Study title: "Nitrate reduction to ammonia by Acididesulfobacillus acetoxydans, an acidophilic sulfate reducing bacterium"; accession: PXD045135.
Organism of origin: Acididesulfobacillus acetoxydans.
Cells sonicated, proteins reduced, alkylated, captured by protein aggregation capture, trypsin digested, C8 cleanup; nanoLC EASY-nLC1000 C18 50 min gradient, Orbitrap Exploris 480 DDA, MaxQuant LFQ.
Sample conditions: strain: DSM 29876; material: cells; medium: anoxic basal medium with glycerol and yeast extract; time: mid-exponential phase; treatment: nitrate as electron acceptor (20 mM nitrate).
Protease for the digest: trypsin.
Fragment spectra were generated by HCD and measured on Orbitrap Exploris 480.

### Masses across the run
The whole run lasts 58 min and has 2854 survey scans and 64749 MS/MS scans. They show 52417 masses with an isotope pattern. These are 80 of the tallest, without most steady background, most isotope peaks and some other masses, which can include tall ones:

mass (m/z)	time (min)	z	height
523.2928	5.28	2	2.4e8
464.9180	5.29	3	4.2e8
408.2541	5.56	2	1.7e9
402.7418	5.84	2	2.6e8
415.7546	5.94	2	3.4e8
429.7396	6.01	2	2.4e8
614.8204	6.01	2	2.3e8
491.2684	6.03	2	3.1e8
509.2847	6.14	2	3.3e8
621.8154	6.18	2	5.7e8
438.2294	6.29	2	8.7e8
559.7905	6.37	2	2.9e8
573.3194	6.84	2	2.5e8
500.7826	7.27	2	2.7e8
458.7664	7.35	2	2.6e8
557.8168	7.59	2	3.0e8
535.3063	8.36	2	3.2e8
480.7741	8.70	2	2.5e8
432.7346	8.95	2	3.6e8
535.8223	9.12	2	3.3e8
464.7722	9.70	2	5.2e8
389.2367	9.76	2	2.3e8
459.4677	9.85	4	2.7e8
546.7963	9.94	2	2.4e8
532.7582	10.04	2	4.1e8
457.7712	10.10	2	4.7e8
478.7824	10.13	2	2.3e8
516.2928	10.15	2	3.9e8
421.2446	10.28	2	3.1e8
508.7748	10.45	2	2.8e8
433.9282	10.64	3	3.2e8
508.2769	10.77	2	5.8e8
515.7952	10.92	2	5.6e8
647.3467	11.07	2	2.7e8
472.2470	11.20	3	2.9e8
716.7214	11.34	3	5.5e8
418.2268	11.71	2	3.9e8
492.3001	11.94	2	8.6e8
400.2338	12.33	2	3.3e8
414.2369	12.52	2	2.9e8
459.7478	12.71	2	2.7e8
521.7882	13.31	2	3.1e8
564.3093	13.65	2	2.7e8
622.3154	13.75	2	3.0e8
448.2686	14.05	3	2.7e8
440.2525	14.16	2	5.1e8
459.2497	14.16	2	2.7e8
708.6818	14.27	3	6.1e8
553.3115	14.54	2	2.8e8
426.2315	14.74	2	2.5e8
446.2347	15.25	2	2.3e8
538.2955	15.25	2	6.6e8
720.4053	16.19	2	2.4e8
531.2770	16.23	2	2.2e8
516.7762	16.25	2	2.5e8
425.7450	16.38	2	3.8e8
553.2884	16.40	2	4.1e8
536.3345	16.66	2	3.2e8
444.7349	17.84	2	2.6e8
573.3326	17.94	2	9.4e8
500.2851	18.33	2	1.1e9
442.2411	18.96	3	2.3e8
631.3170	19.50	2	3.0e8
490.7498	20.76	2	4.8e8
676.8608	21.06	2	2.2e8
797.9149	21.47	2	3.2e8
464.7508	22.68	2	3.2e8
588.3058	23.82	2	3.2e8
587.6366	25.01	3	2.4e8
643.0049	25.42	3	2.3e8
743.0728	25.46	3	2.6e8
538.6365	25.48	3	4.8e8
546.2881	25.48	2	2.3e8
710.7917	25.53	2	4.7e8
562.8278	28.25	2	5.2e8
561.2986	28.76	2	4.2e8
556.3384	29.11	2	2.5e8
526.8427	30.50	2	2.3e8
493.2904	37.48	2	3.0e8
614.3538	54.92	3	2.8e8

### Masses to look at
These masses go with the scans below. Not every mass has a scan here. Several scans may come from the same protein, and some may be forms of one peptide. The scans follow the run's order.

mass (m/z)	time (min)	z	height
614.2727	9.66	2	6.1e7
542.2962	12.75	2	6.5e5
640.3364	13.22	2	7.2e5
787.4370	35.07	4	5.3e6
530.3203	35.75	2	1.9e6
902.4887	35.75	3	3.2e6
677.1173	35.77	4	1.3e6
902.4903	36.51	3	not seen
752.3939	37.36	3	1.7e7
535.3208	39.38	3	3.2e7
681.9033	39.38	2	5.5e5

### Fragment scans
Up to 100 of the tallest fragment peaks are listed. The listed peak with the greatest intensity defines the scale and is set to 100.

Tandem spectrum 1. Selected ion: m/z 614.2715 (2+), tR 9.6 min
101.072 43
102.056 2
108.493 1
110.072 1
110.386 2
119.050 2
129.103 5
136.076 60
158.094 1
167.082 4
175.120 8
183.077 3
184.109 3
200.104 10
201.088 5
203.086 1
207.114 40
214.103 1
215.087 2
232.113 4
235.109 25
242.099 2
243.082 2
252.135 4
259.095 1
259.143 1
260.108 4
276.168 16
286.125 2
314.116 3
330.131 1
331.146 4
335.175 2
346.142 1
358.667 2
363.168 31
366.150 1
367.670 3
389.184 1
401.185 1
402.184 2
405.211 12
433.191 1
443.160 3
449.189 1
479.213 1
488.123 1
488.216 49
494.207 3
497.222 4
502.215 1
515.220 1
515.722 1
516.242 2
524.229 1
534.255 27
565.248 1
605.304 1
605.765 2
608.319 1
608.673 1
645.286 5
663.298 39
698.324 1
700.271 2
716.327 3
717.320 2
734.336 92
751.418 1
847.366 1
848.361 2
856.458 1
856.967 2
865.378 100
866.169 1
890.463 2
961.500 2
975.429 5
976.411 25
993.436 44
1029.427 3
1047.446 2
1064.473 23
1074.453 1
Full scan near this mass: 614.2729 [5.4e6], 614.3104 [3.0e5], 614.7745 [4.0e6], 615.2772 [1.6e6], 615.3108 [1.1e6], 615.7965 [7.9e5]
Assignment: YAQMAEEETR (0.99)
Source protein: Ketoisovalerate oxidoreductase subunit VorB (DEACI_2534, A0A8S0W3Y4)
Identified fragments: {"175.12": "y1", "276.17": "y2", "405.21": "y3", "534.26": "y4", "663.30": "y5", "734.34": "y6", "367.67": "y6^2+", "865.38": "y7", "433.19": "y7^2+", "993.44": "y8", "497.22": "y8^2+", "1064.47": "y9", "235.11": "b2", "363.17": "b3", "494.21": "b4", "565.25": "b5", "158.09": "y1-NH3", "259.14": "y2-NH3", "516.24": "y4-H2O", "645.29": "y5-H2O", "716.33": "y6-H2O", "358.67": "y6-H2O^2+", "847.37": "y7-H2O", "975.43": "y8-H2O", "976.41": "y8-NH3", "488.22": "y8-H2O^2+", "1047.45": "y9-NH3", "524.23": "y9-NH3^2+", "346.14": "b3-NH3", "207.11": "a2", "335.18": "a3", "605.77": "precursor-NH3^2+", "183.08": "internal AE-H2O", "200.10": "internal AQ", "201.09": "internal AE", "203.09": "internal MA", "232.11": "internal QM-CO", "259.10": "internal EE", "260.11": "internal QM", "330.13": "internal AEE", "331.15": "internal AQM", "402.18": "internal AQMA", "101.07": "imm(Q)", "102.06": "imm(E)", "136.08": "imm(Y)"}

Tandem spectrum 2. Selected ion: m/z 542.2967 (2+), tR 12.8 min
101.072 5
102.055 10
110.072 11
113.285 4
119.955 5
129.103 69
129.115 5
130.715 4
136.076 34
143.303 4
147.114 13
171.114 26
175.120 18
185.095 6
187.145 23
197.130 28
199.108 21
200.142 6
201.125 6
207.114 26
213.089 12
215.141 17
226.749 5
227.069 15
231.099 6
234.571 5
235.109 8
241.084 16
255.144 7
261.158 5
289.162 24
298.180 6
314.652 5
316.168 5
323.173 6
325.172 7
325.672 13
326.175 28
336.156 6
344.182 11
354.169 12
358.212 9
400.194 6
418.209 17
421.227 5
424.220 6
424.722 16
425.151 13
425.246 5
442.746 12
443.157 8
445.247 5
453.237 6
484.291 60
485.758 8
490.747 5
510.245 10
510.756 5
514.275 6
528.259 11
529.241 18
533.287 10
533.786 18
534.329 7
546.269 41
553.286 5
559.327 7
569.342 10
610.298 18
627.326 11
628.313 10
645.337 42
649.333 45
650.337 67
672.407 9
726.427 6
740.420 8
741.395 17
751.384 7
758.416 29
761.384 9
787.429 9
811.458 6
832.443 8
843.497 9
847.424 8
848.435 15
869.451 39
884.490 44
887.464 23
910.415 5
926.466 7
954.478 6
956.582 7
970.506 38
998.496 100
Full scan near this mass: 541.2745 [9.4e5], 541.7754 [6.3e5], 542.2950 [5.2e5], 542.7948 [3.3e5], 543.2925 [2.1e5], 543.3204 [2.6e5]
Assignment: ITE[Dehydrated]LVQEGGR (0.70) / IT[Dehydrated]ELVQEGGR (0.15) / something unlisted (0.15)
The fragments leave the site open.
Source protein: Ketoisovalerate oxidoreductase subunit VorB (DEACI_2534, A0A8S0W3Y4)
Identified fragments (best match): {"175.12": "y1", "289.16": "y3", "418.21": "y4", "546.27": "y5", "645.34": "y6", "323.17": "y6^2+", "758.42": "y7", "869.45": "y8", "970.51": "y9", "485.76": "y9^2+", "215.14": "b2", "326.18": "b3", "400.19": "y4-H2O", "528.26": "y5-H2O", "529.24": "y5-NH3", "627.33": "y6-H2O", "628.31": "y6-NH3", "740.42": "y7-H2O", "741.40": "y7-NH3", "197.13": "b2-H2O", "187.15": "a2", "298.18": "a3", "533.29": "precursor-H2O^2+", "533.79": "precursor-NH3^2+", "425.25": "internal TE[Dehydrated]LV", "101.07": "imm(Q)", "102.06": "imm(E)", "129.12": "imm(R)"}

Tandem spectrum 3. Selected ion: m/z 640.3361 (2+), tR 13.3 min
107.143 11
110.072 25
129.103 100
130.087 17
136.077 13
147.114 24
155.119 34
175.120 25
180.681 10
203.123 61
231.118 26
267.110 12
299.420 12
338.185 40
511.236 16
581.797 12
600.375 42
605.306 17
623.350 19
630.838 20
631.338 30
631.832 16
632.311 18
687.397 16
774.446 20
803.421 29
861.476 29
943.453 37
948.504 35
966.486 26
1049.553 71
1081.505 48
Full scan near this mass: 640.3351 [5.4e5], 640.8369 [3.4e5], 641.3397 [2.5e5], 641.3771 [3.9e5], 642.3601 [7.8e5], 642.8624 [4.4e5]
Assignment: VMTSSSSPGVSLK (0.99)
Source protein: Ketoisovalerate oxidoreductase subunit VorB (DEACI_2534, A0A8S0W3Y4)
Identified fragments: {"147.11": "y1", "600.38": "y6", "687.40": "y7", "774.45": "y8", "861.48": "y9", "948.50": "y10", "1049.55": "y11", "231.12": "b2", "129.10": "y1-H2O", "130.09": "y1-NH3", "581.80": "y12-H2O^2+", "203.12": "a2", "631.34": "precursor-H2O^2+", "631.83": "precursor-NH3^2+"}

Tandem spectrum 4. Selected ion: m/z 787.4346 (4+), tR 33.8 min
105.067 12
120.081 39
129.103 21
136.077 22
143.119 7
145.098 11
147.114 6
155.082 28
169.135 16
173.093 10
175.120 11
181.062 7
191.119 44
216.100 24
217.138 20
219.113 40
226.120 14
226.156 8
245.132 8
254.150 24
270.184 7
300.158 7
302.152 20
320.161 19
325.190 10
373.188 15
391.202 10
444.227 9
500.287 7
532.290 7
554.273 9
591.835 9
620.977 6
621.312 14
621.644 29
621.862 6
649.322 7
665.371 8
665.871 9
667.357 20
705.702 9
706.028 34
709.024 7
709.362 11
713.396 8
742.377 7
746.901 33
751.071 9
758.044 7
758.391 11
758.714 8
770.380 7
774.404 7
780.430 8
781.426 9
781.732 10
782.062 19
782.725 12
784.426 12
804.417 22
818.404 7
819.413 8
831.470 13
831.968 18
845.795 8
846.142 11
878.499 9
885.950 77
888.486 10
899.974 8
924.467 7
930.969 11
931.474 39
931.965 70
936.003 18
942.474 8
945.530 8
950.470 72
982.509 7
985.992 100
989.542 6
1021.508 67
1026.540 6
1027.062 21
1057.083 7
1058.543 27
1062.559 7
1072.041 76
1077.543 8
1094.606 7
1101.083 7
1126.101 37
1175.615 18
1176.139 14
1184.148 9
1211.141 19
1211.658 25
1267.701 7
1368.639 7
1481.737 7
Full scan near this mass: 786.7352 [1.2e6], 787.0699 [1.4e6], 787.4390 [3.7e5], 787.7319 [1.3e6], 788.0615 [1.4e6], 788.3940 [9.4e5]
Assignment: GREPNIINSLYLN[Deamidated]PLELEEHNLKLQAK (0.25) / GREPNIINSLYLNPLELEEHN[Deamidated]LKLQAK (0.10) / GREPNIINSLYLNPLELEEHNLKLQ[Deamidated]AK (0.05) / something unlisted (0.60)
The fragments leave the site open.
Source protein: Ketoisovalerate oxidoreductase subunit VorB (DEACI_2534, A0A8S0W3Y4), if the peptide is right
Identified fragments (best match): {"147.11": "y1", "831.47": "y14^2+", "945.53": "y16^2+", "1027.06": "y17^2+", "1184.15": "y20^2+", "554.27": "b5", "667.36": "b6", "1094.61": "b10", "129.10": "y1-H2O", "1175.62": "y20-NH3^2+", "136.08": "imm(Y)", "831.97": "y14^2+ isotope"}

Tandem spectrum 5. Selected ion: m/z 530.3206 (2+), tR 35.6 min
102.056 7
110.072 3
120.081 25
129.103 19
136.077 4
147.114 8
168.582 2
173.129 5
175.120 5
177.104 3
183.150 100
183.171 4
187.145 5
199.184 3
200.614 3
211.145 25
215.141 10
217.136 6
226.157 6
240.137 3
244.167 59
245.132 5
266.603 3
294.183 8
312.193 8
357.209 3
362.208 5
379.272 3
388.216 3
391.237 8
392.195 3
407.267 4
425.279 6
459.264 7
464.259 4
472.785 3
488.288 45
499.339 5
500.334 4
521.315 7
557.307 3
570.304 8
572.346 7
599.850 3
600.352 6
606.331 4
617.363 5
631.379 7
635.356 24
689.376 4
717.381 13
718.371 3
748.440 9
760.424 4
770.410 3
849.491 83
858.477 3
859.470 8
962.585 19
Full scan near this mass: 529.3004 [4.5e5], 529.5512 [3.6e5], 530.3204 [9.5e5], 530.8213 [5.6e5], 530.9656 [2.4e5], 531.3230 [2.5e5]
Assignment: PITLFPFPK (0.99)
Source protein: Ketoisovalerate oxidoreductase subunit VorB (DEACI_2534, A0A8S0W3Y4)
Identified fragments: {"147.11": "y1", "244.17": "y2", "391.24": "y3", "488.29": "y4", "635.36": "y5", "748.44": "y6", "849.49": "y7", "962.59": "y8", "211.15": "b2", "312.19": "b3", "425.28": "b4", "572.35": "b5", "129.10": "y1-H2O", "226.16": "y2-H2O", "472.79": "y8-H2O^2+", "294.18": "b3-H2O", "407.27": "b4-H2O", "183.15": "a2", "521.32": "precursor-H2O^2+", "187.15": "internal IT-CO", "215.14": "internal IT", "217.14": "internal FP-CO", "245.13": "internal FP", "362.21": "internal TLF", "459.26": "internal TLFP", "120.08": "imm(F)"}

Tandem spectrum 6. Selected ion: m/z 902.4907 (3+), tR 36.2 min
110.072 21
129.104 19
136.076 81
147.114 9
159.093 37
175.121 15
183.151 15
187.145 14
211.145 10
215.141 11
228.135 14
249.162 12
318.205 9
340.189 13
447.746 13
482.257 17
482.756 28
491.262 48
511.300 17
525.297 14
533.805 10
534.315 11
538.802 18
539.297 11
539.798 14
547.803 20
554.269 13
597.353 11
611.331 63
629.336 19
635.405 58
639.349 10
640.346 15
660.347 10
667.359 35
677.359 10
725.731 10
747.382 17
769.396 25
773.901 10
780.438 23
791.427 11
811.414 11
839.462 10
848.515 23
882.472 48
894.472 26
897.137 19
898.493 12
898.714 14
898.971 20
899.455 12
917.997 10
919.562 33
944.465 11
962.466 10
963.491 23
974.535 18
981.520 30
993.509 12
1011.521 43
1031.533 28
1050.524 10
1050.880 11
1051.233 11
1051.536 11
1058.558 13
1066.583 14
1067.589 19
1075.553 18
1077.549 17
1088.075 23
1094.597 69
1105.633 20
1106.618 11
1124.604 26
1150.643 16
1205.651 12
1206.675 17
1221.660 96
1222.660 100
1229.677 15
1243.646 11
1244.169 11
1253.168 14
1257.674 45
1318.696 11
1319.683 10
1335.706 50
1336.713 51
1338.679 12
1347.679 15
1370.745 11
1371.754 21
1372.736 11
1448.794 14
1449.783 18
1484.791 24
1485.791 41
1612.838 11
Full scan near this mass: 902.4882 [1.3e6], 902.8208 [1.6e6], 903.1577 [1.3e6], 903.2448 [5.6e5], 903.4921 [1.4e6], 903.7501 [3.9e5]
Assignment: GREPNIINSLYLNPLELEEHNLK (0.99)
Source protein: Ketoisovalerate oxidoreductase subunit VorB (DEACI_2534, A0A8S0W3Y4)
Identified fragments: {"147.11": "y1", "511.30": "y4", "640.35": "y5", "769.40": "y6", "882.47": "y7", "1011.52": "y8", "1124.60": "y9", "1221.66": "y10", "611.33": "y10^2+", "1335.71": "y11", "1448.79": "y12", "963.49": "y16^2+", "554.27": "b5", "667.36": "b6", "780.44": "b7", "894.47": "b8", "447.75": "b8^2+", "981.52": "b9", "491.26": "b9^2+", "1094.60": "b10", "547.80": "b10^2+", "1257.67": "b11", "629.34": "b11^2+", "1370.75": "b12", "1484.79": "b13", "791.43": "b14^2+", "129.10": "y1-H2O", "993.51": "y8-H2O", "1318.70": "y11-NH3", "1067.59": "y18-H2O^2+", "482.26": "b9-H2O^2+", "482.76": "b9-NH3^2+", "538.80": "b10-H2O^2+", "539.30": "b10-NH3^2+", "677.36": "b12-NH3^2+", "839.46": "b15-NH3^2+", "1229.68": "a11", "183.15": "internal PL-CO", "211.15": "internal PL", "228.14": "internal NI", "340.19": "internal PLE", "639.35": "internal PNIINS", "110.07": "imm(H)", "136.08": "imm(Y)", "539.80": "b10-NH3^2+ isotope", "1222.66": "y10 isotope", "1336.71": "y11 isotope", "1485.79": "b13 isotope"}
Likely co-fragmented peptide: VRPPFPAQSGLWGKPTNINNVETWANVPHILR (4+, m/z 902.99): y1 175.12, b5 597.35, y5 635.41, y7 848.52, y9 1105.63, b11 1150.64, y10 1206.68

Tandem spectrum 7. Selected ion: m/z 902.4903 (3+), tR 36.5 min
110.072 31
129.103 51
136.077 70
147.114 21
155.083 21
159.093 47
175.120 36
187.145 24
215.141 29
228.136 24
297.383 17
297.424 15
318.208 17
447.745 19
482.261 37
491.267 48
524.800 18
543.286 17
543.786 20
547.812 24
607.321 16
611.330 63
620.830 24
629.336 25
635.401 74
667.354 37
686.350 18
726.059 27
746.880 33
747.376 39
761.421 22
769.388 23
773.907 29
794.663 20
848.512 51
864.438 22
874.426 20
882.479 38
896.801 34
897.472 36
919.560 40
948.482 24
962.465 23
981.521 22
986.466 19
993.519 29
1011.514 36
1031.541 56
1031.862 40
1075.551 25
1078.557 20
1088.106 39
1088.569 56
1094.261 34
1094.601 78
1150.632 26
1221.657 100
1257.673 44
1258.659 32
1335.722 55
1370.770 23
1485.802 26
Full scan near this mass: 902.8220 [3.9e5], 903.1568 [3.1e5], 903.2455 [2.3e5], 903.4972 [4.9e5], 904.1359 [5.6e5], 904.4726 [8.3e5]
Same precursor as scan 6 and at about the same time. The peaks in common include scan 6's b12, y1, y6, y7, y8, y10, y10^2+ and y11.
Assignment: GREPNIINSLYLNPLELEEHNLK (0.90)
Source protein: Ketoisovalerate oxidoreductase subunit VorB (DEACI_2534, A0A8S0W3Y4)
Identified fragments: {"147.11": "y1", "769.39": "y6", "882.48": "y7", "1011.51": "y8", "1221.66": "y10", "611.33": "y10^2+", "1335.72": "y11", "667.35": "b6", "447.75": "b8^2+", "981.52": "b9", "491.27": "b9^2+", "1094.60": "b10", "547.81": "b10^2+", "1257.67": "b11", "629.34": "b11^2+", "1370.77": "b12", "129.10": "y1-H2O", "993.52": "y8-H2O", "897.47": "y15-H2O^2+", "482.26": "b9-H2O^2+", "620.83": "b11-NH3^2+", "896.80": "precursor-NH3^3+", "228.14": "internal NI", "110.07": "imm(H)", "136.08": "imm(Y)"}

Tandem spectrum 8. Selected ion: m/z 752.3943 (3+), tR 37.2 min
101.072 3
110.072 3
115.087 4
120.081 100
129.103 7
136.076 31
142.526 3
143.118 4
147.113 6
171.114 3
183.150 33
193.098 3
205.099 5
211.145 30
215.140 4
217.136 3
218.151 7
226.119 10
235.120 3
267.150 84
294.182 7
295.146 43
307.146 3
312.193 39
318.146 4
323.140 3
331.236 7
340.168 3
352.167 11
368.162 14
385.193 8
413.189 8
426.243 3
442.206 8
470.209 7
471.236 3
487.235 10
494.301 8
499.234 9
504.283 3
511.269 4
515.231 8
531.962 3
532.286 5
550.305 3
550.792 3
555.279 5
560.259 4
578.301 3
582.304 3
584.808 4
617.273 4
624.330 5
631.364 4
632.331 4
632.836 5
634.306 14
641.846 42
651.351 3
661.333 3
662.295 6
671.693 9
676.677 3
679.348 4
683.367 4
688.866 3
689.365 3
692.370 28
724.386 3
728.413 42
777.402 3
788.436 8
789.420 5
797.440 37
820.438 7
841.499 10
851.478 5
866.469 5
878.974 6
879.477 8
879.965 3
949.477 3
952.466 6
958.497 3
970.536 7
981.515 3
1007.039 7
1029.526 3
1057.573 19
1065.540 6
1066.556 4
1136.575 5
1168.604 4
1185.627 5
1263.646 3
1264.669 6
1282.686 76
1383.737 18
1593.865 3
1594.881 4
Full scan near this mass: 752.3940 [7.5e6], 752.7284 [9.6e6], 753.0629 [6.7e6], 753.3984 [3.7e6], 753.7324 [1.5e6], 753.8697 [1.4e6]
Assignment: FFFGYPITPQSELPHYLAK (0.99)
Source protein: Ketoisovalerate oxidoreductase subunit VorB (DEACI_2534, A0A8S0W3Y4)
Identified fragments: {"147.11": "y1", "218.15": "y2", "331.24": "y3", "494.30": "y4", "631.36": "y5", "728.41": "y6", "841.50": "y7", "970.54": "y8", "1057.57": "y9", "1185.63": "y10", "1282.69": "y11", "641.85": "y11^2+", "1383.74": "y12", "692.37": "y12^2+", "1593.87": "y14", "797.44": "y14^2+", "878.97": "y15^2+", "295.15": "b2", "499.23": "b4", "662.30": "b5", "129.10": "y1-H2O", "1168.60": "y10-NH3", "584.81": "y10-NH3^2+", "1264.67": "y11-H2O", "632.84": "y11-H2O^2+", "683.37": "y12-H2O^2+", "788.44": "y14-H2O^2+", "267.15": "a2", "634.31": "a5", "183.15": "internal PI-CO", "205.10": "internal FG", "211.15": "internal PI", "215.14": "internal IT", "226.12": "internal PQ", "235.12": "internal PH", "294.18": "internal PIT-H2O", "312.19": "internal PIT", "318.15": "internal GYP", "352.17": "internal FFG", "368.16": "internal FGY", "511.27": "internal LPHY", "515.23": "internal FFGY", "555.28": "internal PQSEL", "582.30": "internal PHYLA", "101.07": "imm(Q)", "110.07": "imm(H)", "120.08": "imm(F)", "136.08": "imm(Y)", "879.48": "y15^2+ isotope", "1594.88": "y14 isotope"}

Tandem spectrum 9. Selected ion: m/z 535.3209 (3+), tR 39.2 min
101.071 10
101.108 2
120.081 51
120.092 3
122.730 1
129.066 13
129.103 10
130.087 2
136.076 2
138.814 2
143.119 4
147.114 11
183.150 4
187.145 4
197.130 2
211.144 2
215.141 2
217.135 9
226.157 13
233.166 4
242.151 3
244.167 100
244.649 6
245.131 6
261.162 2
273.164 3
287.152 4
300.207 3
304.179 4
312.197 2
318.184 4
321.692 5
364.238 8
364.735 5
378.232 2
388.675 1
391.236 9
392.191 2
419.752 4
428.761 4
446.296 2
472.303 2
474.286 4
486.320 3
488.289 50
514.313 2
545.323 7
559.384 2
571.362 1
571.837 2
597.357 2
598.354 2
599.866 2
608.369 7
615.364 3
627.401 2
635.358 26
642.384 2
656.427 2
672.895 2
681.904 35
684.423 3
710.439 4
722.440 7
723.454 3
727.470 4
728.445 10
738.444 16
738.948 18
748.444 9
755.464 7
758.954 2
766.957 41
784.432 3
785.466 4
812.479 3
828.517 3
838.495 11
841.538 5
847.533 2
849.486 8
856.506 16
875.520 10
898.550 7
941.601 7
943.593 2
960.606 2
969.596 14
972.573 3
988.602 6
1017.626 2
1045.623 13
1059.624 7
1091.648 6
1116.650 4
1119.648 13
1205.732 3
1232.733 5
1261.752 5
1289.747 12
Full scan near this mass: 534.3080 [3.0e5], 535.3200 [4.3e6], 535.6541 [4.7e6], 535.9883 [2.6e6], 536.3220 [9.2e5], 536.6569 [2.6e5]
Relative to scan 5, the neutral mass is about 544.31 Da heavier. The peaks in common include scan 5's y1, y2, y3, y4, y5, y6 and y7. Moved by the same mass: scan 5's b2 to 755.46 (b7 here), b3 to 856.51 (b8 here), b4 to 969.60 (b9 here).
Assignment: AGLFRPITLFPFPK (0.99)
Source protein: Ketoisovalerate oxidoreductase subunit VorB (DEACI_2534, A0A8S0W3Y4)
Identified fragments: {"147.11": "y1", "244.17": "y2", "391.24": "y3", "488.29": "y4", "244.65": "y4^2+", "635.36": "y5", "318.18": "y5^2+", "748.44": "y6", "849.49": "y7", "1059.62": "y9", "608.37": "y10^2+", "681.90": "y11^2+", "738.44": "y12^2+", "766.96": "y13^2+", "129.07": "b2", "242.15": "b3", "545.32": "b5", "273.16": "b5^2+", "321.69": "b6^2+", "755.46": "b7", "378.23": "b7^2+", "856.51": "b8", "428.76": "b8^2+", "969.60": "b9", "129.10": "y1-H2O", "130.09": "y1-NH3", "226.16": "y2-H2O", "672.90": "y11-H2O^2+", "838.50": "b8-H2O", "419.75": "b8-H2O^2+", "598.35": "b11-H2O^2+", "101.07": "a2", "727.47": "a7", "828.52": "a8", "941.60": "a9", "183.15": "internal PI-CO", "187.15": "internal IT-CO", "197.13": "internal IT-H2O", "211.14": "internal PI", "215.14": "internal IT", "217.14": "internal FP-CO", "233.17": "internal LF-CO", "245.13": "internal FP", "261.16": "internal LF", "304.18": "internal FR", "474.29": "internal GLFR", "514.31": "internal LFRP", "101.11": "imm(K)", "120.08": "imm(F)", "738.95": "y12^2+ isotope"}

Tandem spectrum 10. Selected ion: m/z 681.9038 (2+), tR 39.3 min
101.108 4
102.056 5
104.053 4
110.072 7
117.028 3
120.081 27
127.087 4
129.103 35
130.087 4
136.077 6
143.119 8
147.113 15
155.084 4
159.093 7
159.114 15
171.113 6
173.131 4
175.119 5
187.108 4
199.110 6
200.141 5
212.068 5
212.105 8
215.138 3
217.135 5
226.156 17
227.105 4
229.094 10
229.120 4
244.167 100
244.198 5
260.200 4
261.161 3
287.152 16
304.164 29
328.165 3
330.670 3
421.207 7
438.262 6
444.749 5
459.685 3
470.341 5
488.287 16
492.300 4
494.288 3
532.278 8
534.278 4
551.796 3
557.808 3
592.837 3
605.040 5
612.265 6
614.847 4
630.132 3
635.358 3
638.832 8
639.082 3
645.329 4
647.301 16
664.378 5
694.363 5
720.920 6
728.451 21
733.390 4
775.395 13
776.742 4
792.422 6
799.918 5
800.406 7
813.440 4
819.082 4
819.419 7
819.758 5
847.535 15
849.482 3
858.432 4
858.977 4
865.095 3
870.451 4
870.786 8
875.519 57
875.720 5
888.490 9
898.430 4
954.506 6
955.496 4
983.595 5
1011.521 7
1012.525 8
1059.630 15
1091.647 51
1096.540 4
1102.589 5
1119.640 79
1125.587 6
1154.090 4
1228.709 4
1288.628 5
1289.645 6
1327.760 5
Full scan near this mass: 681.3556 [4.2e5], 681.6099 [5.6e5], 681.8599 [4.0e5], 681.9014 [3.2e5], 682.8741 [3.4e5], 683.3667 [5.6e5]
Against scan 9, the neutral mass is about 241.15 Da lighter. The two peak together, so the shorter may have broken off the longer in the ion source. Shared peaks include scan 9's y1, y2, y4, y5, y7 and y9. Shifted by that mass: that scan's b9 to 728.45 (b6 here).
Assignment: FRPITLFPFPK (0.99)
Source protein: Ketoisovalerate oxidoreductase subunit VorB (DEACI_2534, A0A8S0W3Y4)
Identified fragments: {"147.11": "y1", "244.17": "y2", "488.29": "y4", "635.36": "y5", "849.48": "y7", "1059.63": "y9", "728.45": "b6", "875.52": "b7", "438.26": "b7^2+", "1119.64": "b9", "129.10": "y1-H2O", "130.09": "y1-NH3", "226.16": "y2-H2O", "287.15": "b2-NH3", "1091.65": "a9", "101.11": "imm(K)", "120.08": "imm(F)"}

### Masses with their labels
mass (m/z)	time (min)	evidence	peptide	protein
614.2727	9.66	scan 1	YAQMAEEETR	Ketoisovalerate oxidoreductase subunit VorB (A0A8S0W3Y4)
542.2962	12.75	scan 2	ITE[Dehydrated]LVQEGGR (site uncertain)	Ketoisovalerate oxidoreductase subunit VorB (A0A8S0W3Y4)
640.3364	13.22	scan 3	VMTSSSSPGVSLK	Ketoisovalerate oxidoreductase subunit VorB (A0A8S0W3Y4)
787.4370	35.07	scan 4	GREPNIINSLYLN[Deamidated]PLELEEHNLKLQAK (only a guess)	Ketoisovalerate oxidoreductase subunit VorB (A0A8S0W3Y4), if the peptide is right
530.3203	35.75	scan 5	PITLFPFPK	Ketoisovalerate oxidoreductase subunit VorB (A0A8S0W3Y4)
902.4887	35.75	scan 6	GREPNIINSLYLNPLELEEHNLK	Ketoisovalerate oxidoreductase subunit VorB (A0A8S0W3Y4)
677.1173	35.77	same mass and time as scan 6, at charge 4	GREPNIINSLYLNPLELEEHNLK	Ketoisovalerate oxidoreductase subunit VorB (A0A8S0W3Y4)
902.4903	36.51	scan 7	GREPNIINSLYLNPLELEEHNLK	Ketoisovalerate oxidoreductase subunit VorB (A0A8S0W3Y4)
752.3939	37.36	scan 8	FFFGYPITPQSELPHYLAK	Ketoisovalerate oxidoreductase subunit VorB (A0A8S0W3Y4)
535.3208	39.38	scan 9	AGLFRPITLFPFPK	Ketoisovalerate oxidoreductase subunit VorB (A0A8S0W3Y4)
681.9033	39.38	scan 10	FRPITLFPFPK	Ketoisovalerate oxidoreductase subunit VorB (A0A8S0W3Y4)

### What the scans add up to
- Scans 1, 2, 3, 5, 6, 7, 8, 9 and 10: 8 peptides of Ketoisovalerate oxidoreductase subunit VorB (DEACI_2534, A0A8S0W3Y4). These scans cover residues 23-41, 73-85, 202-224, 229-238, 275-288 and 345-354 of its 356 residues. Scan 4 may belong here too.